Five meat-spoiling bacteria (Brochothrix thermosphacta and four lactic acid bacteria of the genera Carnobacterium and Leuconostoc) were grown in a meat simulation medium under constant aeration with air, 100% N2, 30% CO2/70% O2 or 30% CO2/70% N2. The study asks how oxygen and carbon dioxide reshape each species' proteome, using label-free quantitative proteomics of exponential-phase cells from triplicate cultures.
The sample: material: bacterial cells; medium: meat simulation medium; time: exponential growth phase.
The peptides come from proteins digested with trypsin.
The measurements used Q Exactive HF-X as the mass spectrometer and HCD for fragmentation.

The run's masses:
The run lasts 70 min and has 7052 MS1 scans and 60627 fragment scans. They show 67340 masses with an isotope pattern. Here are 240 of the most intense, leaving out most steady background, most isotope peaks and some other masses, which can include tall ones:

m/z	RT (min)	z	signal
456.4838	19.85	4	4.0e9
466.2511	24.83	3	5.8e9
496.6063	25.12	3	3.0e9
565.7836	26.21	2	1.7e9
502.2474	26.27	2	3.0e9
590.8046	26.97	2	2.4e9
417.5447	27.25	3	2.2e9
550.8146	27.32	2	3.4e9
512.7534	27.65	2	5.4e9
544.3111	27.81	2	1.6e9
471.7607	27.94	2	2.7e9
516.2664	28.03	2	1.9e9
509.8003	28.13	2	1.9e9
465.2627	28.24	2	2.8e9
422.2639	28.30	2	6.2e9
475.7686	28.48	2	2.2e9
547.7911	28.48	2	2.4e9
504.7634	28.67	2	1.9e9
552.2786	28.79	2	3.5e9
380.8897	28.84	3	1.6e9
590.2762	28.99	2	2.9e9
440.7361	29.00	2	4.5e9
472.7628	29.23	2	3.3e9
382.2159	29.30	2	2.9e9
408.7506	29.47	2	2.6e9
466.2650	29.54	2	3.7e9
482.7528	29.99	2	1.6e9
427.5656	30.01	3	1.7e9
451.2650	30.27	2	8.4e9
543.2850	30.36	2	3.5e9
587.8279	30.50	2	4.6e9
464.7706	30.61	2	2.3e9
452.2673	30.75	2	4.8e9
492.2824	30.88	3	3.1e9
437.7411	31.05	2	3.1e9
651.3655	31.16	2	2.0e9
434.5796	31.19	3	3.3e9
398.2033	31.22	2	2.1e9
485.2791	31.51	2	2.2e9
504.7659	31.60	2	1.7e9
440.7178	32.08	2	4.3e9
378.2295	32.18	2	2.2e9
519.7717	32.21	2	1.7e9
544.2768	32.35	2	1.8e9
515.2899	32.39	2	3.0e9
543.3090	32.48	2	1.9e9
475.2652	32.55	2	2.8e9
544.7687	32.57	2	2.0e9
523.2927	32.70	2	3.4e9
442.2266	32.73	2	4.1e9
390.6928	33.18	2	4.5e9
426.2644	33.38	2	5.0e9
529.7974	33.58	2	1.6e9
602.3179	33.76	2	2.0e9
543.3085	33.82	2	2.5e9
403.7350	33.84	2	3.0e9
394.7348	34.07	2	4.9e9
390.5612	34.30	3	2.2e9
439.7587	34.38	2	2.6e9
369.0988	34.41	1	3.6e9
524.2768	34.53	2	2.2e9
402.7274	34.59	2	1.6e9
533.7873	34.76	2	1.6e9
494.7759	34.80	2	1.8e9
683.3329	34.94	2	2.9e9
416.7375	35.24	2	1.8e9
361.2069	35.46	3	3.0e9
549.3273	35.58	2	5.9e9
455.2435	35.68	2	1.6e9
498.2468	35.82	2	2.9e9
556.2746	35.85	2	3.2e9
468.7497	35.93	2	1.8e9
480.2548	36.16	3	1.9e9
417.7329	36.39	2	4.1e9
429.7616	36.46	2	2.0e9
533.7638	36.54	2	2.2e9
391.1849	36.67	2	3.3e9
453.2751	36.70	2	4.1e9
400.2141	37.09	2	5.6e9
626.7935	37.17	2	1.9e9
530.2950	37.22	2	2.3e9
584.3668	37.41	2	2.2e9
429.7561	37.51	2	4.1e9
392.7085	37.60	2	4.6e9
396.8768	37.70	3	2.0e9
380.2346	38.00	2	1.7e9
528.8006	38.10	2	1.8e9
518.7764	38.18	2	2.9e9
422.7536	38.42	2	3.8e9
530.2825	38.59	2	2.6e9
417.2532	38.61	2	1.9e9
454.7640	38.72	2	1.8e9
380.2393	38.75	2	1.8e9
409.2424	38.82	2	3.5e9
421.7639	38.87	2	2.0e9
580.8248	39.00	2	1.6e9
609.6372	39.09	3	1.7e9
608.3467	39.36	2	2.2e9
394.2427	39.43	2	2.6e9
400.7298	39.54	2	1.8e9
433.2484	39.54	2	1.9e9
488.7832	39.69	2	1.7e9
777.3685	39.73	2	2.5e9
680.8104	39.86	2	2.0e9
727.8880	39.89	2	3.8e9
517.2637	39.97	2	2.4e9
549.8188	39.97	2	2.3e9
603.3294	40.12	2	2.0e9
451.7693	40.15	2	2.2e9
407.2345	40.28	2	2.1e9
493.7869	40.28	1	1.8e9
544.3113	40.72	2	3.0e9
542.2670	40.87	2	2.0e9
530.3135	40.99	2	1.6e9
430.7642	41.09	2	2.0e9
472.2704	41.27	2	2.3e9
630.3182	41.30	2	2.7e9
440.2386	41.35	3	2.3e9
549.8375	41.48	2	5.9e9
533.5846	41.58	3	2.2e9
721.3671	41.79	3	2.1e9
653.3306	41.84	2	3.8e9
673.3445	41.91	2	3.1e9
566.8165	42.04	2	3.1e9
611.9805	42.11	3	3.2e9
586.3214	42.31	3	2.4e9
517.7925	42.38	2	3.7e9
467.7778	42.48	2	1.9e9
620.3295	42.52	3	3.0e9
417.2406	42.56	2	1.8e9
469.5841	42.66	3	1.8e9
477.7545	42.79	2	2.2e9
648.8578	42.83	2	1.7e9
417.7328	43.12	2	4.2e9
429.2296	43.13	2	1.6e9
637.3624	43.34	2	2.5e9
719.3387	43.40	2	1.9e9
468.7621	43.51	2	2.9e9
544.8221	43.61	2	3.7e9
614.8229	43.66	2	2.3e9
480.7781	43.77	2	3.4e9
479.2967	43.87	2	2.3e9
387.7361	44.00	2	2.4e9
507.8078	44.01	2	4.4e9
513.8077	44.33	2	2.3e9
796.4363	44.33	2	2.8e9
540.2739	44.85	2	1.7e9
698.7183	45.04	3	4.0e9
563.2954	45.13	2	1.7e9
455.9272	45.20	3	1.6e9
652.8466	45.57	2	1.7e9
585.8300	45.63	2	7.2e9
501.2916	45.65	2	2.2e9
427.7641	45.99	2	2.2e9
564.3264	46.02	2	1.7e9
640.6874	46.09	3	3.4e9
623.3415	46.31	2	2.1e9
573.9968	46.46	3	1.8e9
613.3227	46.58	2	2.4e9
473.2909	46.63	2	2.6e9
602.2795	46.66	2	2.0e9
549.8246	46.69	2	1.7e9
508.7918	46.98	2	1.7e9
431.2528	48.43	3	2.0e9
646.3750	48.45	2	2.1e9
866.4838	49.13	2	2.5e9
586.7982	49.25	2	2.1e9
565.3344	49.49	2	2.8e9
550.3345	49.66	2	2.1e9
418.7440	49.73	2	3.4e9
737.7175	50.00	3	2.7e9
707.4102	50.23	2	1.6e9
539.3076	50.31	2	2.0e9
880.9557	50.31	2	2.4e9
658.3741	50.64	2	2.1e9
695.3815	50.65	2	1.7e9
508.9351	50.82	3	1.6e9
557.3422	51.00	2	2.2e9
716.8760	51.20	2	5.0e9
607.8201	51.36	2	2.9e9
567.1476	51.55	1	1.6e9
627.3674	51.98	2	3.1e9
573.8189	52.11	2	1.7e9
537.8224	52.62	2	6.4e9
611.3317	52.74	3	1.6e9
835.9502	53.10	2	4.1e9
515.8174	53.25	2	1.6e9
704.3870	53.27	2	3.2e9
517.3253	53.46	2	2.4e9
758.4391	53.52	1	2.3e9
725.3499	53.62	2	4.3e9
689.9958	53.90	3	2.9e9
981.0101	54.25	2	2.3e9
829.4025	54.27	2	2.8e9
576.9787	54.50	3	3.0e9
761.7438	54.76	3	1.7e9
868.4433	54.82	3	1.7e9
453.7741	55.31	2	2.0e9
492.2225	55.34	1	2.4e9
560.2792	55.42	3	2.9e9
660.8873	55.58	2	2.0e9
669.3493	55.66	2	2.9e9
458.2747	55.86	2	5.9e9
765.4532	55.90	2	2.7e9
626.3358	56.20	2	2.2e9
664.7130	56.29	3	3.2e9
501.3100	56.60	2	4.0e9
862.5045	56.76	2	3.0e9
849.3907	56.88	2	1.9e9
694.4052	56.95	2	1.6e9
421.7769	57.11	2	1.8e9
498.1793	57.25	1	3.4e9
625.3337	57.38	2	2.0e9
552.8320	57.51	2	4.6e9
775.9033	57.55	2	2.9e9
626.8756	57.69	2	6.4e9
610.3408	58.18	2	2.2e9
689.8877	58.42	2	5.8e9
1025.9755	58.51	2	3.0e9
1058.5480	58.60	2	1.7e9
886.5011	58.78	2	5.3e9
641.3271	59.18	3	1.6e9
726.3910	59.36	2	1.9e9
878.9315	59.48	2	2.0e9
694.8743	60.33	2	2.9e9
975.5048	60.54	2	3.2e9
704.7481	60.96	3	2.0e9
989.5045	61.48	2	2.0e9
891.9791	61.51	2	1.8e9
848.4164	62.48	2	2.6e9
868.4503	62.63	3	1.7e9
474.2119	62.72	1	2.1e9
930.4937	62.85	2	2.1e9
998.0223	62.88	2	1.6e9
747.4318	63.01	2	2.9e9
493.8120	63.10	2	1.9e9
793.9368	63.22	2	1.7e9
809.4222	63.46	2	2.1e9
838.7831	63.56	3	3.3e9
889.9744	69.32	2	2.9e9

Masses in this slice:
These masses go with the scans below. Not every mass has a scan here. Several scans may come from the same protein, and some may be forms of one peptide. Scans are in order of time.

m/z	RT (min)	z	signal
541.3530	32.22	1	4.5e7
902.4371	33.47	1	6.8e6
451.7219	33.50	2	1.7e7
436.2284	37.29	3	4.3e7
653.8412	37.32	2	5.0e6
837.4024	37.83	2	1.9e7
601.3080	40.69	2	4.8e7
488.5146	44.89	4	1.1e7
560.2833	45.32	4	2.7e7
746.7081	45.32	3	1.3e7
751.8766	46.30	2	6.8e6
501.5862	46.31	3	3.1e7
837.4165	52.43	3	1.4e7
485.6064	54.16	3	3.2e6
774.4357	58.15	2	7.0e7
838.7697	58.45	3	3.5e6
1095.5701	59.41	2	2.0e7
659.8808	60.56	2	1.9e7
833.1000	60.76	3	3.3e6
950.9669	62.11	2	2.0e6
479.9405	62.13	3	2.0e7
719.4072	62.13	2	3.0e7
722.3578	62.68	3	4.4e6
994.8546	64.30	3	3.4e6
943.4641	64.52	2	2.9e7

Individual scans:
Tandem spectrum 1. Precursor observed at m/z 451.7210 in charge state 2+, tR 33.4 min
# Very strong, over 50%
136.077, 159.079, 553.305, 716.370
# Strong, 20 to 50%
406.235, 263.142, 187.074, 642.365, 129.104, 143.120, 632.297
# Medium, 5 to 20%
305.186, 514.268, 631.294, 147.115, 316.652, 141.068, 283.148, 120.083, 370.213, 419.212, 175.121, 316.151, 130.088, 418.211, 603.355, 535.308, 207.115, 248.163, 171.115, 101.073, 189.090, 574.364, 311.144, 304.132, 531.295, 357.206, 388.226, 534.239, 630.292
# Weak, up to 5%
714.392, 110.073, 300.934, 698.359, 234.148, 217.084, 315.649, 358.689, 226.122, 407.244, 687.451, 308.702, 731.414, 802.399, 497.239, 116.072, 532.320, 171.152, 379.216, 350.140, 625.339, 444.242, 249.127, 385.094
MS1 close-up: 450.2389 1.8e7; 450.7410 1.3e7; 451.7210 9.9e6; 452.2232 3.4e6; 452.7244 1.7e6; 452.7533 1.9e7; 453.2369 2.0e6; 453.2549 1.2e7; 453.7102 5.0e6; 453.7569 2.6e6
Possible sequences:
1. DAYFTGTK (99%)
From: HD domain-containing protein (KII88_07120, A0AB35G0I7)
Peaks accounted for: 120.08 Imm-F, 129.10 y1-H2O, 130.09 y1-NH3, 136.08 Imm-Y, 147.12 y1, 159.08 a2, 187.07 b2, 248.16 y2, 249.13 int FT, 283.15 int YF-CO, 305.19 y3, 311.14 int YF, 350.14 b3, 358.69 y6++, 388.23 y4-H2O, 406.24 y4, 553.31 y5, 698.36 y6-H2O, 716.37 y6

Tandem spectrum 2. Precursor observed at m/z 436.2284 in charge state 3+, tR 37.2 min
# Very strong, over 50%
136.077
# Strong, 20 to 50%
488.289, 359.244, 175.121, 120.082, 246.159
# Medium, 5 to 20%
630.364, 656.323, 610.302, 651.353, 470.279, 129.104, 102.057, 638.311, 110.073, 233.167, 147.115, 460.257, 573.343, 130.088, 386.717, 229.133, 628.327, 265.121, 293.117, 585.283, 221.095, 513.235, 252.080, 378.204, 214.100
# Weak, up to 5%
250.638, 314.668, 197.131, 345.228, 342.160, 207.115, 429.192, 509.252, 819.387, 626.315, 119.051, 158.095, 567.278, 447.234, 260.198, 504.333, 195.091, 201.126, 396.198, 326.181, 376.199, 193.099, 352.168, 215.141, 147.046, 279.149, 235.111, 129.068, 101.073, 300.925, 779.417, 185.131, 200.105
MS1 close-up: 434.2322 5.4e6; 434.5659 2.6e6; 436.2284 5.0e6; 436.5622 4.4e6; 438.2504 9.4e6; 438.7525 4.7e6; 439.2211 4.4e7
Possible sequences:
1. FGHSVGAYEIAR (99%)
From: HD domain-containing protein (KII88_07120, A0AB35G0I7)
Peaks accounted for: 101.07 int GA-CO, 102.06 Imm-E, 110.07 Imm-H, 120.08 Imm-F, 129.07 int GA, 136.08 Imm-Y, 158.10 y1-NH3, 175.12 y1, 185.13 int IA, 195.09 int GH, 207.12 int AY-CO, 229.13 y2-NH3, 235.11 int AY, 246.16 y2, 265.12 int YE-CO, 293.12 int YE, 326.18 y5++, 342.16 b3, 359.24 y3, 429.19 b4, 470.28 y4-H2O, 488.29 y4, 567.28 b6-H2O, 585.28 b6, 628.33 a7, 638.31 b7-H2O, 651.35 y5, 656.32 b7, 779.42 y7, 819.39 b8

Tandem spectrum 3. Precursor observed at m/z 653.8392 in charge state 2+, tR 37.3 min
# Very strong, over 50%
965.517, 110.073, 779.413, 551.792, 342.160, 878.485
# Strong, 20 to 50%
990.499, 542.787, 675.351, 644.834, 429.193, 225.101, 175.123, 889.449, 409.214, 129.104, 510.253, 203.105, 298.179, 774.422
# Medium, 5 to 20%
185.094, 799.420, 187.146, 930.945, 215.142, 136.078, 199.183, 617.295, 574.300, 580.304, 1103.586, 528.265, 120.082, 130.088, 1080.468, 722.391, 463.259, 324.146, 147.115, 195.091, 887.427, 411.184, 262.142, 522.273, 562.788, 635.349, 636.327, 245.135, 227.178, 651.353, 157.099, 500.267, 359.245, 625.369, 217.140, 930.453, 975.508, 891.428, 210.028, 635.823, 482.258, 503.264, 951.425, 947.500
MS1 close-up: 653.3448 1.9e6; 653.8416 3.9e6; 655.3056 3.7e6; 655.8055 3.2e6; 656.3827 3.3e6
The same neutral mass as scan 2, in a different charge state and at about the same time. The peaks in common include that scan's b3, b4, y1, y3, y5 and y7.
Possible sequences:
1. FGHSVGAYEIAR (99%)
From: HD domain-containing protein (KII88_07120, A0AB35G0I7)
Peaks accounted for: 110.07 Imm-H, 120.08 Imm-F, 129.10 int VG-CO, 136.08 Imm-Y, 157.10 int VG, 175.12 y1, 195.09 int GH, 225.10 int HS, 324.15 b3-H2O, 342.16 b3, 359.25 y3, 411.18 b4-H2O, 429.19 b4, 500.27 a5, 510.25 b5-H2O, 528.27 b5, 542.79 y10-H2O++, 551.79 y10++, 580.30 y11++, 644.83 p-H2O++, 651.35 y5, 722.39 y6, 779.41 y7, 878.49 y8, 947.50 y9-H2O, 965.52 y9

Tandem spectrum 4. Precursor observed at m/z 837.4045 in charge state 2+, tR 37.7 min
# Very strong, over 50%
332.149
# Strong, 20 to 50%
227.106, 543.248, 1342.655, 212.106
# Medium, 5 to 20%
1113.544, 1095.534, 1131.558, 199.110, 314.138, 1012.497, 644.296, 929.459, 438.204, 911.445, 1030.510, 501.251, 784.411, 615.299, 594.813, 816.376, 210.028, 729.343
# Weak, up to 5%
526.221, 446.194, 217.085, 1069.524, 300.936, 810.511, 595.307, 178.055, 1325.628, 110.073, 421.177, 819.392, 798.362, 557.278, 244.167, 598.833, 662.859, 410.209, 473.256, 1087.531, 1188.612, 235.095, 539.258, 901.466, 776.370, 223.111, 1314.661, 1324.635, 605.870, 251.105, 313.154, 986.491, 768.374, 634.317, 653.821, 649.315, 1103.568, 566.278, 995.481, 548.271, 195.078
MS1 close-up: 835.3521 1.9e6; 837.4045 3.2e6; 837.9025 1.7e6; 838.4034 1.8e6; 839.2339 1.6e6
Possible sequences:
1. SYIHNNSLTTPNPES (99%)
From: HD domain-containing protein (KII88_07120, A0AB35G0I7)
Peaks accounted for: 110.07 Imm-H, 199.11 int TP, 212.11 int PN, 217.09 y2-H2O, 223.11 a2, 227.11 int PE, 235.10 y2, 251.11 b2, 313.15 int TPN, 314.14 y3-H2O, 332.15 y3, 410.21 int TPNP, 438.20 int PNPE, 446.19 y4, 473.26 a4, 501.25 b4, 526.22 y5-NH3, 543.25 y5, 557.28 b10-H2O++, 566.28 b10++, 615.30 b5, 644.30 y6, 729.34 b6, 776.37 b14-NH3++, 798.36 b7-H2O, 816.38 b7, 901.47 a8, 911.45 b8-H2O, 929.46 b8, 1012.50 b9-H2O, 1030.51 b9, 1103.57 a10, 1113.54 b10-H2O, 1131.56 b10, 1314.66 a12, 1324.64 b12-H2O, 1325.63 b12-NH3, 1342.66 b12

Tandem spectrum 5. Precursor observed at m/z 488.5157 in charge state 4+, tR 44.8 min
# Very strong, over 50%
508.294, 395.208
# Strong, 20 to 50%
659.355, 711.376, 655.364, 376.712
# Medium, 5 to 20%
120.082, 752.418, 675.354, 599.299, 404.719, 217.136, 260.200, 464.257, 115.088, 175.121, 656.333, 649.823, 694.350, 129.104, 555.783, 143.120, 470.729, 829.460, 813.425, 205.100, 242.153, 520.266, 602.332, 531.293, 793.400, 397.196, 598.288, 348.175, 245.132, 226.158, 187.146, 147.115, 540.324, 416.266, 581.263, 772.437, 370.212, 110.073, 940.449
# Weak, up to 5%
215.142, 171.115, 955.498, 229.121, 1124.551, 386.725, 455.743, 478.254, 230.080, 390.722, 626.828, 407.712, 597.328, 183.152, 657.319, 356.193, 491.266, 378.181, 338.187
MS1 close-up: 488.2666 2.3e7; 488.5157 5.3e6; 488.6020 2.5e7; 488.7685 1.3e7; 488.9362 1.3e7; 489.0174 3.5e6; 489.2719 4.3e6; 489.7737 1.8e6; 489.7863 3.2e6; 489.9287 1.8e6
Possible sequences:
1. IQQLGITSAVFHGAEHSR (99%)
From: HD domain-containing protein (KII88_07120, A0AB35G0I7)
Peaks accounted for: 110.07 Imm-H, 120.08 Imm-F, 175.12 y1, 242.15 b2, 245.13 y2-NH3, 370.21 b3, 397.20 y7++, 470.73 y8++, 520.27 y9++, 540.32 b5, 555.78 y10++, 599.30 y5, 649.82 y12++, 940.45 y8
Apparently also in the isolation window: LPKEENPFLGYR/3 at m/z 488.27, with 338.19 y2, 395.21 y3, 508.29 y4, 655.36 y5, 711.38 b6, 752.42 y6, 955.50 b8, 1124.55 y9

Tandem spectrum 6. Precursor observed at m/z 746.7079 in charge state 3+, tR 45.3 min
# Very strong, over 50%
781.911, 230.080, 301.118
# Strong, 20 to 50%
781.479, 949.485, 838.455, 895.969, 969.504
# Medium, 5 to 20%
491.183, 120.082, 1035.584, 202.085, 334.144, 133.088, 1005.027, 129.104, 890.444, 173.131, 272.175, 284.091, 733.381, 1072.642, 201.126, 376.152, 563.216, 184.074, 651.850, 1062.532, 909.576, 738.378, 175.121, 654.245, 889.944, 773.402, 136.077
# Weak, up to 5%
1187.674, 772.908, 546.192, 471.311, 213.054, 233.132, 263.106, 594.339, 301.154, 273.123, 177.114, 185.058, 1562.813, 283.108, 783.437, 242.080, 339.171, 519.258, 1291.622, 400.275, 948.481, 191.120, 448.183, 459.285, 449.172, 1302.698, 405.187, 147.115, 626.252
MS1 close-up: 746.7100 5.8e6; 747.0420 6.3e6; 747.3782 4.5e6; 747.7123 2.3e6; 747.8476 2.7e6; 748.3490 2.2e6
Possible sequences:
1. NDAFDLPYDDYKPNVAKPR (99%)
From: HD domain-containing protein (KII88_07120, A0AB35G0I7)
Peaks accounted for: 120.08 Imm-F, 136.08 Imm-Y, 175.12 y1, 202.09 a2, 213.05 b2-NH3, 230.08 b2, 263.11 int FD, 272.18 y2, 273.12 a3, 283.11 b3-H2O, 284.09 b3-NH3, 301.12 b3, 334.14 int DAF, 376.15 int PYD, 400.28 y3, 449.17 int DAFD, 471.31 y4, 491.18 int PYDD, 546.19 b5-NH3, 563.22 b5, 594.34 y10++, 651.85 y11++, 654.25 int PYDDY, 733.38 y12++, 772.91 y13-H2O++, 773.40 y13-NH3++, 781.48 y7, 781.91 y13++, 838.46 y14++, 895.97 y15++, 909.58 y8, 969.50 y16++, 1005.03 y17++, 1062.53 y18++, 1072.64 y9, 1187.67 y10, 1302.70 y11, 1562.81 y13

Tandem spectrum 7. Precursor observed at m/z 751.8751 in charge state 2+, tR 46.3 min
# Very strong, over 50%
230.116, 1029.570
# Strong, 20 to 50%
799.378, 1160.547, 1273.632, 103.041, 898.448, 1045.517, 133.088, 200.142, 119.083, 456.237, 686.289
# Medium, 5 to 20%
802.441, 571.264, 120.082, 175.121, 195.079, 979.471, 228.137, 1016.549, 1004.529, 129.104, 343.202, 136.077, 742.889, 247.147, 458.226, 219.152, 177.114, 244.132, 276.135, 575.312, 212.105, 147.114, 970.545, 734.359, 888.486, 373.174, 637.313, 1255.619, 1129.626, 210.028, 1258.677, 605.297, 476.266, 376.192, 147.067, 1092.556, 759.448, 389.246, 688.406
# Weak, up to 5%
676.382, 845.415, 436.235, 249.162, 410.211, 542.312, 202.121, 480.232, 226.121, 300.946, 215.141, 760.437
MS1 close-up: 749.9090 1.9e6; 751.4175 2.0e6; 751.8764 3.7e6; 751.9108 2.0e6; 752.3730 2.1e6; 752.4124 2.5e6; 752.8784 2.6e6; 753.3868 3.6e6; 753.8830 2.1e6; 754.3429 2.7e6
Possible sequences:
1. TQIDFVLDDGSHR (99%)
From: HD domain-containing protein (KII88_07120, A0AB35G0I7)
Peaks accounted for: 120.08 Imm-F, 175.12 y1, 202.12 a2, 212.11 b2-H2O, 219.15 int FV-CO, 230.12 b2, 247.15 int FV, 343.20 b3, 376.19 int IDF, 456.24 y4, 458.23 b4, 571.26 y5, 605.30 b5, 637.31 y11++, 686.29 y6, 799.38 y7, 898.45 y8, 1045.52 y9, 1160.55 y10, 1255.62 y11-H2O, 1273.63 y11

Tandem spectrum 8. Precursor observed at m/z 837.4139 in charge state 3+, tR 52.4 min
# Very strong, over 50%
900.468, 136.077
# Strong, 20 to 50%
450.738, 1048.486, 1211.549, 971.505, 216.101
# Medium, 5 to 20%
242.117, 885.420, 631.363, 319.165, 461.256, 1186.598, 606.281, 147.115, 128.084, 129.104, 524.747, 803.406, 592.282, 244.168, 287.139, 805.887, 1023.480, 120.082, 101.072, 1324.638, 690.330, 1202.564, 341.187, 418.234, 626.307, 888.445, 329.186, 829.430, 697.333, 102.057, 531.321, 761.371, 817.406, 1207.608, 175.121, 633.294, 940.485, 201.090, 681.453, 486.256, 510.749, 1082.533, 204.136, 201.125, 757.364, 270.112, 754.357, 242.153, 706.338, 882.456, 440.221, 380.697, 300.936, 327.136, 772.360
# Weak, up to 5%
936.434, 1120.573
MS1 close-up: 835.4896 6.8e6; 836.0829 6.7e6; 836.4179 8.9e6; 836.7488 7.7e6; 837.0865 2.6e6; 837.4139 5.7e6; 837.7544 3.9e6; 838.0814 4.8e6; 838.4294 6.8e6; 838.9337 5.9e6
Possible sequences:
1. ITEHFEQYYLSQAPGDGLWQK (99%)
From: HD domain-containing protein (KII88_07120, A0AB35G0I7)
Peaks accounted for: 101.07 Imm-Q, 102.06 Imm-E, 120.08 Imm-F, 129.10 y1-H2O, 136.08 Imm-Y, 147.12 y1, 201.13 int LS, 216.10 int SQ, 270.11 int PGD, 287.14 int SQA, 327.14 int YY, 329.19 int LSQ, 440.22 int YYL, 450.74 y8++, 461.26 y3, 486.26 y9++, 524.75 b8++, 606.28 b9++, 631.36 y5, 697.33 b11-H2O++, 706.34 b11++, 757.36 b6, 803.41 y7, 805.89 b13++, 882.46 y8-H2O, 885.42 b7, 900.47 y8, 971.51 y9, 1048.49 b8, 1082.53 y10-NH3, 1186.60 y11, 1211.55 b9, 1324.64 b10

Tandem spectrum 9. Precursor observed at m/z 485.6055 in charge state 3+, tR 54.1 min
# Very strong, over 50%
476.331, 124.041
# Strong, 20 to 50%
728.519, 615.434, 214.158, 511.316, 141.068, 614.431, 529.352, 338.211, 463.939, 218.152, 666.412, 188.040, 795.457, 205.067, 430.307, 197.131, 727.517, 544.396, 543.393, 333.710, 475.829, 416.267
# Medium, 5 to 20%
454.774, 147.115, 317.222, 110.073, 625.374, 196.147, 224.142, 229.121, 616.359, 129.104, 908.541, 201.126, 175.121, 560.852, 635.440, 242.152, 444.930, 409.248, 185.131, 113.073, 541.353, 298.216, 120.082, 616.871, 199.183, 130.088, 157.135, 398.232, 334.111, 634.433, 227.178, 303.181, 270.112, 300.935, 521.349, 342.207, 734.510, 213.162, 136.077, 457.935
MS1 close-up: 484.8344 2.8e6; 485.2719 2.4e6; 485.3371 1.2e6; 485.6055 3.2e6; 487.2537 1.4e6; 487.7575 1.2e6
Possible sequences:
1. GM[Oxidation]EVLLEHLLQR as its M+1 isotope (99%)
From: HD domain-containing protein (KII88_07120, A0AB35G0I7)
Peaks accounted for: 110.07 Imm-H, 141.07 b2-CH4SO, 175.12 y1, 205.07 b2, 270.11 b3-CH4SO, 303.18 y2, 333.71 y5++, 334.11 b3, 342.21 int EVL, 398.23 y6++, 416.27 y3, 454.77 y7++, 463.94 p-CH4SO+++, 511.32 y8++, 529.35 y4, 560.85 y9++, 625.37 y10++, 666.41 y5, 795.46 y6, 908.54 y7

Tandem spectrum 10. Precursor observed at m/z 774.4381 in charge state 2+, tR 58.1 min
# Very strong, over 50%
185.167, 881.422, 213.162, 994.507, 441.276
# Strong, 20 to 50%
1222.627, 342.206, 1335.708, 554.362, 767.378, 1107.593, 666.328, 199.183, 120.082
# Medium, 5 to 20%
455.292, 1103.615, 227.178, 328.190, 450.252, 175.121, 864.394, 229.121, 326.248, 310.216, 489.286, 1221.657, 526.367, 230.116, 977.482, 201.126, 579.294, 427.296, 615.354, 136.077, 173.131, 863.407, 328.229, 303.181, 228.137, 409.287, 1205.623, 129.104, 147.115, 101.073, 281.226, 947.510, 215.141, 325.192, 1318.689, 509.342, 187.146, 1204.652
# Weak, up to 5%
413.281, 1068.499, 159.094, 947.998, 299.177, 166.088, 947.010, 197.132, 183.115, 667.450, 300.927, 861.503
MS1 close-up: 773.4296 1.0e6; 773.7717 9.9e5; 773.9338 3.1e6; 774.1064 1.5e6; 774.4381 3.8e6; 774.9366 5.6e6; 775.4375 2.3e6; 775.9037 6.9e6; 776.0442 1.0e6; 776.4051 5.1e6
Possible sequences:
1. VILDLINTSEFQR (99%)
From: HD domain-containing protein (KII88_07120, A0AB35G0I7)
Peaks accounted for: 101.07 Imm-Q, 120.08 Imm-F, 175.12 y1, 185.17 a2, 199.18 int IL-CO, 201.13 int LD-CO, 213.16 b2, 227.18 int IL, 228.14 int IN, 229.12 int LD, 303.18 y2, 326.25 b3, 342.21 int ILD, 413.28 a4, 441.28 b4, 450.25 y3, 455.29 int ILDL, 526.37 a5, 554.36 b5, 579.29 y4, 666.33 y5, 667.45 b6, 767.38 y6, 863.41 y7-H2O, 864.39 y7-NH3, 881.42 y7, 977.48 y8-NH3, 994.51 y8, 1107.59 y9, 1222.63 y10, 1318.69 y11-NH3, 1335.71 y11

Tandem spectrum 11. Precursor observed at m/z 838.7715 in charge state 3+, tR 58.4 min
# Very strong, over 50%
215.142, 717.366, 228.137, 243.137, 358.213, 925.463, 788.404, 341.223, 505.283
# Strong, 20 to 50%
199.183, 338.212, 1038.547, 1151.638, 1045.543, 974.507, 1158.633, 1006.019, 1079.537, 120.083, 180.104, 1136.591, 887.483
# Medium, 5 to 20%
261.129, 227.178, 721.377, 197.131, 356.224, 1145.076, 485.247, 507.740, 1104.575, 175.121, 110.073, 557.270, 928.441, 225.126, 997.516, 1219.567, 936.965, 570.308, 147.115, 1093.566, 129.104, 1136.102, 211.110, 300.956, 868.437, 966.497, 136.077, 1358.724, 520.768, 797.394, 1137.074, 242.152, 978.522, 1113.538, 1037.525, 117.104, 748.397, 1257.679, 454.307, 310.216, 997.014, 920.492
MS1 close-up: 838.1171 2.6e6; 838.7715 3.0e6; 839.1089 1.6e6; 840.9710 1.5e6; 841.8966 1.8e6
Possible sequences:
1. EIIM[Oxidation]GDTEIHTVLASVAPDFPNK as its M+1 isotope (99%)
From: HD domain-containing protein (KII88_07120, A0AB35G0I7)
Peaks accounted for: 110.07 Imm-H, 120.08 Imm-F, 129.10 y1-H2O, 147.12 y1, 199.18 int II-CO, 215.14 a2, 225.13 b2-H2O, 227.18 int II, 243.14 b2, 261.13 int IM[Oxidation], 338.21 b3-H2O, 356.22 b3, 358.21 y3, 485.25 b4-H2O, 505.28 y4, 717.37 y6, 788.40 y7, 974.51 y9, 997.01 y19-H2O++, 997.52 y19-NH3++, 1006.02 y19++, 1045.54 y10, 1079.54 y20++, 1158.63 y11

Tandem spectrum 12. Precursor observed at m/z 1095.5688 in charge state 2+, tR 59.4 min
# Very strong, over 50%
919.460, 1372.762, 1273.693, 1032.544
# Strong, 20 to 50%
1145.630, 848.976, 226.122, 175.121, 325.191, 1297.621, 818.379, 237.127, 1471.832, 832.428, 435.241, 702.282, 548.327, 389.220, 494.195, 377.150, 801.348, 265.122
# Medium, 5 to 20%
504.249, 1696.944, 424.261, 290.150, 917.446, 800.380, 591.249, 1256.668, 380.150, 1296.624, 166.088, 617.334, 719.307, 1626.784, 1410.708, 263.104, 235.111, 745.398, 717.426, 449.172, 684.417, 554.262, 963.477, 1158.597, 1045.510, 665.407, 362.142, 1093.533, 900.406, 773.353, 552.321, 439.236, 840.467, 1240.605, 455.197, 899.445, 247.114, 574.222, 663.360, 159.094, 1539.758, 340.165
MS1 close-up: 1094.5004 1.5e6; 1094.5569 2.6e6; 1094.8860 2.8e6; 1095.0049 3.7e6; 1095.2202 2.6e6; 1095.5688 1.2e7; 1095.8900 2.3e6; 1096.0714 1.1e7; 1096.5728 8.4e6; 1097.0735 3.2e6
Possible sequences:
1. TYDNPQVVQLISSQLDVDR (99%)
From: HD domain-containing protein (KII88_07120, A0AB35G0I7)
Peaks accounted for: 175.12 y1, 226.12 int PQ, 237.13 a2, 247.11 b2-H2O, 265.12 b2, 290.15 y2, 325.19 int PQV, 340.17 int NPQ, 362.14 b3-H2O, 380.15 b3, 389.22 y3, 424.26 int PQVV, 439.24 int NPQV, 455.20 int DNPQ, 494.20 b4, 504.25 y4, 552.32 int PQVVQ, 574.22 b5-NH3, 591.25 b5, 617.33 y5, 665.41 int PQVVQL, 702.28 b6-NH3, 719.31 b6, 745.40 y6, 801.35 b7-NH3, 818.38 b7, 832.43 y7, 840.47 y15-NH3++, 848.98 y15++, 899.45 b8-H2O, 917.45 b8, 919.46 y8, 1032.54 y9, 1045.51 b9, 1145.63 y10, 1158.60 b10, 1256.67 y11-NH3, 1273.69 y11, 1372.76 y12, 1471.83 y13, 1696.94 y15
Apparently also in the isolation window: DFNWSELGFEYHDLPYR/2 at m/z 1094.51, with 263.10 b2, 377.15 b3, 435.24 y3, 548.33 y4, 963.48 y7, 1296.62 y10

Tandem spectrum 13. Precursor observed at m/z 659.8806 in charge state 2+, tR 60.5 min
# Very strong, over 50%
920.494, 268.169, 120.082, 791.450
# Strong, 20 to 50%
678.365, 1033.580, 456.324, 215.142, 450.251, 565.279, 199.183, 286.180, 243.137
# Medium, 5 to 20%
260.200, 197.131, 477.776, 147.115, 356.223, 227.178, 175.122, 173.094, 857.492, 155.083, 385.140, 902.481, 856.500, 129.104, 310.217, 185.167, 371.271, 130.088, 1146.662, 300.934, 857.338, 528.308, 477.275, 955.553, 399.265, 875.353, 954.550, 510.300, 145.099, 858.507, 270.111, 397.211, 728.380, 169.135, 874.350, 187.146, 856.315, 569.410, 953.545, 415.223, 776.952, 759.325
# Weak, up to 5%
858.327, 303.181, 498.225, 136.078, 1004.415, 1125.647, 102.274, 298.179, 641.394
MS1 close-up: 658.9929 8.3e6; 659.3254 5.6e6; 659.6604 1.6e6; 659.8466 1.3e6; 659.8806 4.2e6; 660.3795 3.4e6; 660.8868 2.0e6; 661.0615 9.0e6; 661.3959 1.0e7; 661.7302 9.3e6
Possible sequences:
1. ATLIEIIDFQR (99%)
From: a variant or close relative of MGMT family protein (KII88_03465, A0AB35FYR8)
Peaks accounted for: 120.08 Imm-F, 145.10 a2, 155.08 b2-H2O, 173.09 b2, 175.12 y1, 187.15 int TL-CO, 197.13 int TL-H2O, 199.18 int LI-CO, 215.14 int TL, 227.18 int LI, 243.14 int IE, 268.17 b3-H2O, 286.18 b3, 303.18 y2, 356.22 int LIE, 371.27 a4, 399.27 b4, 450.25 y3, 510.30 b5-H2O, 528.31 b5, 565.28 y4, 641.39 b6, 678.37 y5, 791.45 y6, 902.48 y7-H2O, 920.49 y7, 1033.58 y8, 1146.66 y9

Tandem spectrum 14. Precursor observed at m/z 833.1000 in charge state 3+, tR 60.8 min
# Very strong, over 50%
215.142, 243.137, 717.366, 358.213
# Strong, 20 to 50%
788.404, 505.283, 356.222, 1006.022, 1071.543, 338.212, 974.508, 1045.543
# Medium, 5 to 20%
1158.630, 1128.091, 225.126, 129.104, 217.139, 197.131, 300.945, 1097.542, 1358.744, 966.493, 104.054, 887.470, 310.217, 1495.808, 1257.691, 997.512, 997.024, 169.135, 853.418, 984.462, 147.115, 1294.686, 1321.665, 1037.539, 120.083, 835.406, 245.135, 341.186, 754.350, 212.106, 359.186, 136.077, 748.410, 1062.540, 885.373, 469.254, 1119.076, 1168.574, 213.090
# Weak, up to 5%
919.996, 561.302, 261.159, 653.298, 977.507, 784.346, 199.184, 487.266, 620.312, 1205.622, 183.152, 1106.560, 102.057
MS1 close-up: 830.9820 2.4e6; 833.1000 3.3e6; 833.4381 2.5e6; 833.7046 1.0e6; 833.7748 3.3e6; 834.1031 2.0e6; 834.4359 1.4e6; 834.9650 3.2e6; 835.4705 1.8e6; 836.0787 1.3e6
Possible sequences:
1. EIIMGDTEIHTVLASVAPDFPNK (99%)
From: HD domain-containing protein (KII88_07120, A0AB35G0I7)
Peaks accounted for: 102.06 a1, 104.05 Imm-M, 120.08 Imm-F, 129.10 y1-H2O, 147.12 y1, 212.11 int PN, 213.09 int PD, 215.14 a2, 217.14 int IM-CO, 225.13 b2-H2O, 243.14 b2, 245.14 int IM, 261.16 y2, 338.21 b3-H2O, 341.19 y3-NH3, 356.22 b3, 358.21 y3, 359.19 y6++, 469.25 b4-H2O, 487.27 b4, 505.28 y4, 620.31 y5, 717.37 y6, 748.41 y14++, 788.40 y7, 887.47 y8, 920.00 y17++, 974.51 y9, 977.51 y18++, 997.02 y19-H2O++, 997.51 y19-NH3++, 1006.02 y19++, 1045.54 y10, 1062.54 y20-H2O++, 1071.54 y20++, 1119.08 b21++, 1128.09 y21++, 1158.63 y11, 1257.69 y12, 1321.67 b12-H2O, 1358.74 y13, 1495.81 y14

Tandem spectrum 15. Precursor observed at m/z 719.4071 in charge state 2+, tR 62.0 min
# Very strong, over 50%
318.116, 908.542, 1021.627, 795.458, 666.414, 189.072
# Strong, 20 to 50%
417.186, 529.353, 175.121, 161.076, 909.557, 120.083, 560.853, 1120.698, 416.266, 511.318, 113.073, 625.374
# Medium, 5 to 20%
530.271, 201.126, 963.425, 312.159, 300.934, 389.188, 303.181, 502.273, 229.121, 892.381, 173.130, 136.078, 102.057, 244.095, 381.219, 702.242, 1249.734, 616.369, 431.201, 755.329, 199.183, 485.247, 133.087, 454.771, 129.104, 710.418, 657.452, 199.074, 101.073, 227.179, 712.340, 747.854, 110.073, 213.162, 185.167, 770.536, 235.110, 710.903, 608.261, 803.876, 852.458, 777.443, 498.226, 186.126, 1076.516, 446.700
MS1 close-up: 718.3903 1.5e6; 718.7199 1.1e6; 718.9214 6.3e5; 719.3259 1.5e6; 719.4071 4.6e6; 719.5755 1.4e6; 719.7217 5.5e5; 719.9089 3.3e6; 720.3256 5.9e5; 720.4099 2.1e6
Possible sequences:
1. GMEVLLEHLLQR (99%)
From: HD domain-containing protein (KII88_07120, A0AB35G0I7)
Peaks accounted for: 101.07 Imm-Q, 102.06 Imm-E, 110.07 Imm-H, 161.08 a2, 175.12 y1, 185.17 int VL-CO, 189.07 b2, 199.18 int LL-CO, 201.13 int EV-CO, 213.16 int VL, 227.18 int LL, 229.12 int EV, 303.18 y2, 318.12 b3, 389.19 a4, 416.27 y3, 417.19 b4, 454.77 y7++, 502.27 a5, 511.32 y8++, 529.35 y4, 530.27 b5, 560.85 y9++, 616.37 y10-H2O++, 625.37 y10++, 666.41 y5, 777.44 y6-H2O, 795.46 y6, 908.54 y7, 1021.63 y8, 1120.70 y9, 1249.73 y10

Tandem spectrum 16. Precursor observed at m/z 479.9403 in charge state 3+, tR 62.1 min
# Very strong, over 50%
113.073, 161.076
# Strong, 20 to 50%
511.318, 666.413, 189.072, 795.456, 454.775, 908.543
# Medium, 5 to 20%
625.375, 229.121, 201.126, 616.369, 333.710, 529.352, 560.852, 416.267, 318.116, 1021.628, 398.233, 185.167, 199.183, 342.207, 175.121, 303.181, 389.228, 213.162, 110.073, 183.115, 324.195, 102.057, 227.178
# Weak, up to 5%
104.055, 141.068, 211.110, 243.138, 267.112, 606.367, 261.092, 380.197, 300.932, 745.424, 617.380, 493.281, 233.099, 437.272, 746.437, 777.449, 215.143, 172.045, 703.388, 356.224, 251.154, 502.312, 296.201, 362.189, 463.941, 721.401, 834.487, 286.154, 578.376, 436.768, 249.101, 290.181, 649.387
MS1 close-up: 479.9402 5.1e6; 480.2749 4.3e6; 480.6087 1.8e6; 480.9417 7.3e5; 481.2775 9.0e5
The same neutral mass as scan 15, in a different charge state and at about the same time. Shared peaks include that scan's y5, y6, y7, y7++, y8, y8++, y9++ and y10++.
Possible sequences:
1. GMEVLLEHLLQR (99%)
From: HD domain-containing protein (KII88_07120, A0AB35G0I7)
Peaks accounted for: 102.06 Imm-E, 104.06 Imm-M, 110.07 Imm-H, 161.08 a2, 175.12 y1, 185.17 int VL-CO, 189.07 b2, 199.18 int LL-CO, 201.13 int EV-CO, 211.11 int EV-H2O, 213.16 int VL, 215.14 int LE-CO, 227.18 int LL, 229.12 int EV, 233.10 int ME-CO, 243.14 int LE, 249.10 int EH-H2O, 251.15 int HL, 261.09 int ME, 267.11 int EH, 286.15 y2-NH3, 303.18 y2, 318.12 b3, 324.20 int EVL-H2O, 333.71 y5++, 342.21 int EVL, 356.22 int LLE, 362.19 int LEH-H2O, 380.20 int LEH, 389.23 y6-H2O++, 398.23 y6++, 416.27 y3, 454.78 y7++, 493.28 int LLEH, 502.31 y8-H2O++, 511.32 y8++, 529.35 y4, 560.85 y9++, 616.37 y10-H2O++, 625.38 y10++, 649.39 y5-NH3, 666.41 y5, 777.45 y6-H2O, 795.46 y6, 908.54 y7, 1021.63 y8

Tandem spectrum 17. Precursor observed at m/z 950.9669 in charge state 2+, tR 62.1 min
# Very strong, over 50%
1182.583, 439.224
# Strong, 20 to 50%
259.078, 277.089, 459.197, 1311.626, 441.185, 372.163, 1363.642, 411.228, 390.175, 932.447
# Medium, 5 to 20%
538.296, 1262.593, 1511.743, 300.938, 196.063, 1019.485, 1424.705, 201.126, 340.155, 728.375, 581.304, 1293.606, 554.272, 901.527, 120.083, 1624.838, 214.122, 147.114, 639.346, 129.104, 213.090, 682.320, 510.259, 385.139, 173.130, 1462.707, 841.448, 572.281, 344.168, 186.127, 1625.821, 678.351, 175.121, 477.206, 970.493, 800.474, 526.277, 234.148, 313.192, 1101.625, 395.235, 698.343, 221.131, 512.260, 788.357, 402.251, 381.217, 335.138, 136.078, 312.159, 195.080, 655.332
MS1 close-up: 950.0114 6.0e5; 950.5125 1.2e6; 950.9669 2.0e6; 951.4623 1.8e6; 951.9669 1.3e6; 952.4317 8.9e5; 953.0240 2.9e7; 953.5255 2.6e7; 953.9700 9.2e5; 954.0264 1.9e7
Possible sequences:
1. EM[Oxidation]LSIEPDELFADTFK (90%)
From: HD domain-containing protein (KII88_07120, A0AB35G0I7)
Peaks accounted for: 120.08 Imm-F, 129.10 y1-H2O, 147.11 y1, 173.13 int LS-CO, 201.13 int LS, 213.09 b2-CH4SO, 259.08 b2-H2O, 277.09 b2, 372.16 b3-H2O, 390.18 b3, 395.24 y3, 459.20 b4-H2O, 477.21 b4, 510.26 y4, 572.28 b5-H2O, 581.30 y5, 728.38 y6, 841.45 y7, 970.49 y8, 1182.58 y10, 1293.61 y11-H2O, 1311.63 y11, 1424.71 y12, 1511.74 y13, 1624.84 y14

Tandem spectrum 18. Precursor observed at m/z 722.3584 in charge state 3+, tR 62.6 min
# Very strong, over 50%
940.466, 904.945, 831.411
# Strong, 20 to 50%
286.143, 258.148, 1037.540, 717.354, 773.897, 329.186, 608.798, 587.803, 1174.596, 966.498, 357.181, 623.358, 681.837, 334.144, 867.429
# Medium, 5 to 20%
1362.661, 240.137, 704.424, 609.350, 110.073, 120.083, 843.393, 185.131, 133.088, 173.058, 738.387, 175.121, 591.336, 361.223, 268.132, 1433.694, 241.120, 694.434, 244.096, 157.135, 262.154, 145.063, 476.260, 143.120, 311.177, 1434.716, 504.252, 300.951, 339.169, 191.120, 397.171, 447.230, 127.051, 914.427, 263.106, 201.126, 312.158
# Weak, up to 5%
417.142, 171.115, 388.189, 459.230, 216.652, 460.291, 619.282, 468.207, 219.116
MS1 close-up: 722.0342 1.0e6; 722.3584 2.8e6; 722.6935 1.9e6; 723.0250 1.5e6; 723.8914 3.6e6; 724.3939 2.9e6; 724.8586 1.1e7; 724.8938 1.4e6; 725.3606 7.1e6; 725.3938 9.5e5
Possible sequences:
1. N[Deamidated]GIAFDIAGMHAVEDYVVSR (95%)
From: HD domain-containing protein (KII88_07120, A0AB35G0I7)
Peaks accounted for: 110.07 Imm-H, 120.08 Imm-F, 143.12 int GI-CO, 145.06 a2, 157.14 int IA-CO, 171.12 int GI, 173.06 b2, 175.12 y1, 185.13 int IA, 191.12 int AF-CO, 219.12 int AF, 258.15 a3, 262.15 y2, 263.11 int FD, 268.13 b3-H2O, 286.14 b3, 329.19 a4, 334.14 int AFD, 339.17 b4-H2O, 357.18 b4, 361.22 y3, 397.17 int AGMH, 447.23 int IAFD, 460.29 y4, 504.25 b5, 587.80 y10++, 619.28 b6, 623.36 y5, 681.84 y12++, 717.35 y13++, 738.39 y6, 773.90 y14++, 831.41 y15++, 843.39 b9-NH3, 867.43 y7, 904.95 y16++, 940.47 y17++, 966.50 y8, 1037.54 y9, 1174.60 y10, 1362.66 y12, 1433.69 y13

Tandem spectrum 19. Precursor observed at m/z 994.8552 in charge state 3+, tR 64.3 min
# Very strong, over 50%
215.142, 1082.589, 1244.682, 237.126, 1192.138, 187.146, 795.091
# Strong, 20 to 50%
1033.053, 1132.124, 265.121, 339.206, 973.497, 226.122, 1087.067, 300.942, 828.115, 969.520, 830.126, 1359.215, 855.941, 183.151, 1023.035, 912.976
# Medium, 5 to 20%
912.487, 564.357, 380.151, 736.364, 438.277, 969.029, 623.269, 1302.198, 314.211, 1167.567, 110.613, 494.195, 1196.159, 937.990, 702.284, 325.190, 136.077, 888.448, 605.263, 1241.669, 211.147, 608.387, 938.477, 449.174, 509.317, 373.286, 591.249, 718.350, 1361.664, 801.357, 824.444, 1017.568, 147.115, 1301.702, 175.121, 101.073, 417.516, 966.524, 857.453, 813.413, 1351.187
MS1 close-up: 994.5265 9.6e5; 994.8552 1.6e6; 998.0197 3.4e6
Possible sequences:
1. TYDNPQVVQLISSQLDVDRMDYLLR as its M+1 isotope (99%)
From: HD domain-containing protein (KII88_07120, A0AB35G0I7)
Peaks accounted for: 101.07 Imm-Q, 136.08 Imm-Y, 175.12 y1, 237.13 a2, 265.12 b2, 314.21 int LIS, 325.19 int PQV, 380.15 b3, 494.20 b4, 564.36 y4, 591.25 b5, 702.28 b6-NH3, 801.36 b7-NH3, 855.94 y14++, 912.49 y15++, 966.52 y7, 969.03 y16++, 1033.05 y17++, 1082.59 y18++, 1132.12 y19++, 1196.16 y20++, 1244.68 y21++, 1301.70 y22++, 1302.20 y22++ 13C, 1359.22 y23++

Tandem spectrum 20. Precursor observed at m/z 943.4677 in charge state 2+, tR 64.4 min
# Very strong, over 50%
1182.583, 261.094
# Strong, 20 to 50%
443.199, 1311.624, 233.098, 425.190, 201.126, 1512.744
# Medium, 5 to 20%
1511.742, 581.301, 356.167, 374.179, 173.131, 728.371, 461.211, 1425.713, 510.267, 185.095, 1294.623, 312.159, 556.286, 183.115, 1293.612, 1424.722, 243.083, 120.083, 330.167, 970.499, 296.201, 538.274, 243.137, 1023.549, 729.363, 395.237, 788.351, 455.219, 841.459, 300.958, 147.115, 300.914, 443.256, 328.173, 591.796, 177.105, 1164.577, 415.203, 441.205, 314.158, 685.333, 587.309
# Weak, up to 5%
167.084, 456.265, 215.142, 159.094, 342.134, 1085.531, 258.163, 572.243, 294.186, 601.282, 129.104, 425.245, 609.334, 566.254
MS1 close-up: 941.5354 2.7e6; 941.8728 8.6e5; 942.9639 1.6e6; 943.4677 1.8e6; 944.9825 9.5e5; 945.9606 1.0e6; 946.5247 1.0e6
Possible sequences:
1. EMLSIEPDELFADTFK as its M+1 isotope (99%)
From: HD domain-containing protein (KII88_07120, A0AB35G0I7)
Peaks accounted for: 120.08 Imm-F, 129.10 y1-H2O, 147.12 y1, 173.13 int LS-CO, 183.12 int LS-H2O, 201.13 int LS, 215.14 int IE-CO, 233.10 a2, 243.08 b2-H2O, 243.14 int IE, 261.09 b2, 294.19 y2, 342.13 int EPD, 356.17 b3-H2O, 374.18 b3, 395.24 y3, 443.20 b4-H2O, 443.26 int LSIE, 455.22 int IEPD, 461.21 b4, 510.27 y4, 556.29 b5-H2O, 581.30 y5, 591.80 y10++, 685.33 b6-H2O, 728.37 y6, 841.46 y7, 970.50 y8, 1085.53 y9, 1164.58 y10-H2O, 1182.58 y10, 1293.61 y11-H2O, 1294.62 y11-H2O 13C, 1311.62 y11, 1424.72 y12, 1425.71 y12 13C, 1511.74 y13, 1512.74 y13 13C

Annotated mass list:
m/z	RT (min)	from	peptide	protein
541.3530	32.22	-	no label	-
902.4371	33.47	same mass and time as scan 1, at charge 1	DAYFTGTK	HD domain-containing protein (A0AB35G0I7)
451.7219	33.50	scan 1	DAYFTGTK	HD domain-containing protein (A0AB35G0I7)
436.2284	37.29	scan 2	FGHSVGAYEIAR	HD domain-containing protein (A0AB35G0I7)
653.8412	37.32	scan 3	FGHSVGAYEIAR	HD domain-containing protein (A0AB35G0I7)
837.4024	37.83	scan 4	SYIHNNSLTTPNPES	HD domain-containing protein (A0AB35G0I7)
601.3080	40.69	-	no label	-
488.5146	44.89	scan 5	IQQLGITSAVFHGAEHSR	HD domain-containing protein (A0AB35G0I7)
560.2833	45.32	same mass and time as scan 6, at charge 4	NDAFDLPYDDYKPNVAKPR	HD domain-containing protein (A0AB35G0I7)
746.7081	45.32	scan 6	NDAFDLPYDDYKPNVAKPR	HD domain-containing protein (A0AB35G0I7)
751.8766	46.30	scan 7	TQIDFVLDDGSHR	HD domain-containing protein (A0AB35G0I7)
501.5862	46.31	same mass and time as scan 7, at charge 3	TQIDFVLDDGSHR	HD domain-containing protein (A0AB35G0I7)
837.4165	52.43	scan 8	ITEHFEQYYLSQAPGDGLWQK	HD domain-containing protein (A0AB35G0I7)
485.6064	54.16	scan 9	GM[Oxidation]EVLLEHLLQR as its M+1 isotope	HD domain-containing protein (A0AB35G0I7)
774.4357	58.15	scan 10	VILDLINTSEFQR	HD domain-containing protein (A0AB35G0I7)
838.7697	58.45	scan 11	EIIM[Oxidation]GDTEIHTVLASVAPDFPNK as its M+1 isotope	HD domain-containing protein (A0AB35G0I7)
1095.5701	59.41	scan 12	TYDNPQVVQLISSQLDVDR	HD domain-containing protein (A0AB35G0I7)
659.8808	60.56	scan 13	ATLIEIIDFQR	a variant or close relative of MGMT family protein (A0AB35FYR8)
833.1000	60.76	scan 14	EIIMGDTEIHTVLASVAPDFPNK	HD domain-containing protein (A0AB35G0I7)
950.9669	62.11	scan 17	EM[Oxidation]LSIEPDELFADTFK	HD domain-containing protein (A0AB35G0I7)
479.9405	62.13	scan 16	GMEVLLEHLLQR	HD domain-containing protein (A0AB35G0I7)
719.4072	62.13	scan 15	GMEVLLEHLLQR	HD domain-containing protein (A0AB35G0I7)
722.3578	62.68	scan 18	N[Deamidated]GIAFDIAGMHAVEDYVVSR	HD domain-containing protein (A0AB35G0I7)
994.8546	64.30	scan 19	TYDNPQVVQLISSQLDVDRMDYLLR as its M+1 isotope	HD domain-containing protein (A0AB35G0I7)
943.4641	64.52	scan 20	EMLSIEPDELFADTFK as its M+1 isotope	HD domain-containing protein (A0AB35G0I7)

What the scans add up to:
- Scans 1, 2, 3, 4, 5, 6, 7, 8, 9, 10, 11, 12, 14, 15, 16, 17, 18, 19 and 20: 14 peptides of HD domain-containing protein (KII88_07120, A0AB35G0I7). These scans cover residues 26-38, 42-71, 73-93, 131-153, 161-193, 211-230, 245-256, 360-391, 418-433 and 437-451 of its 451 residues.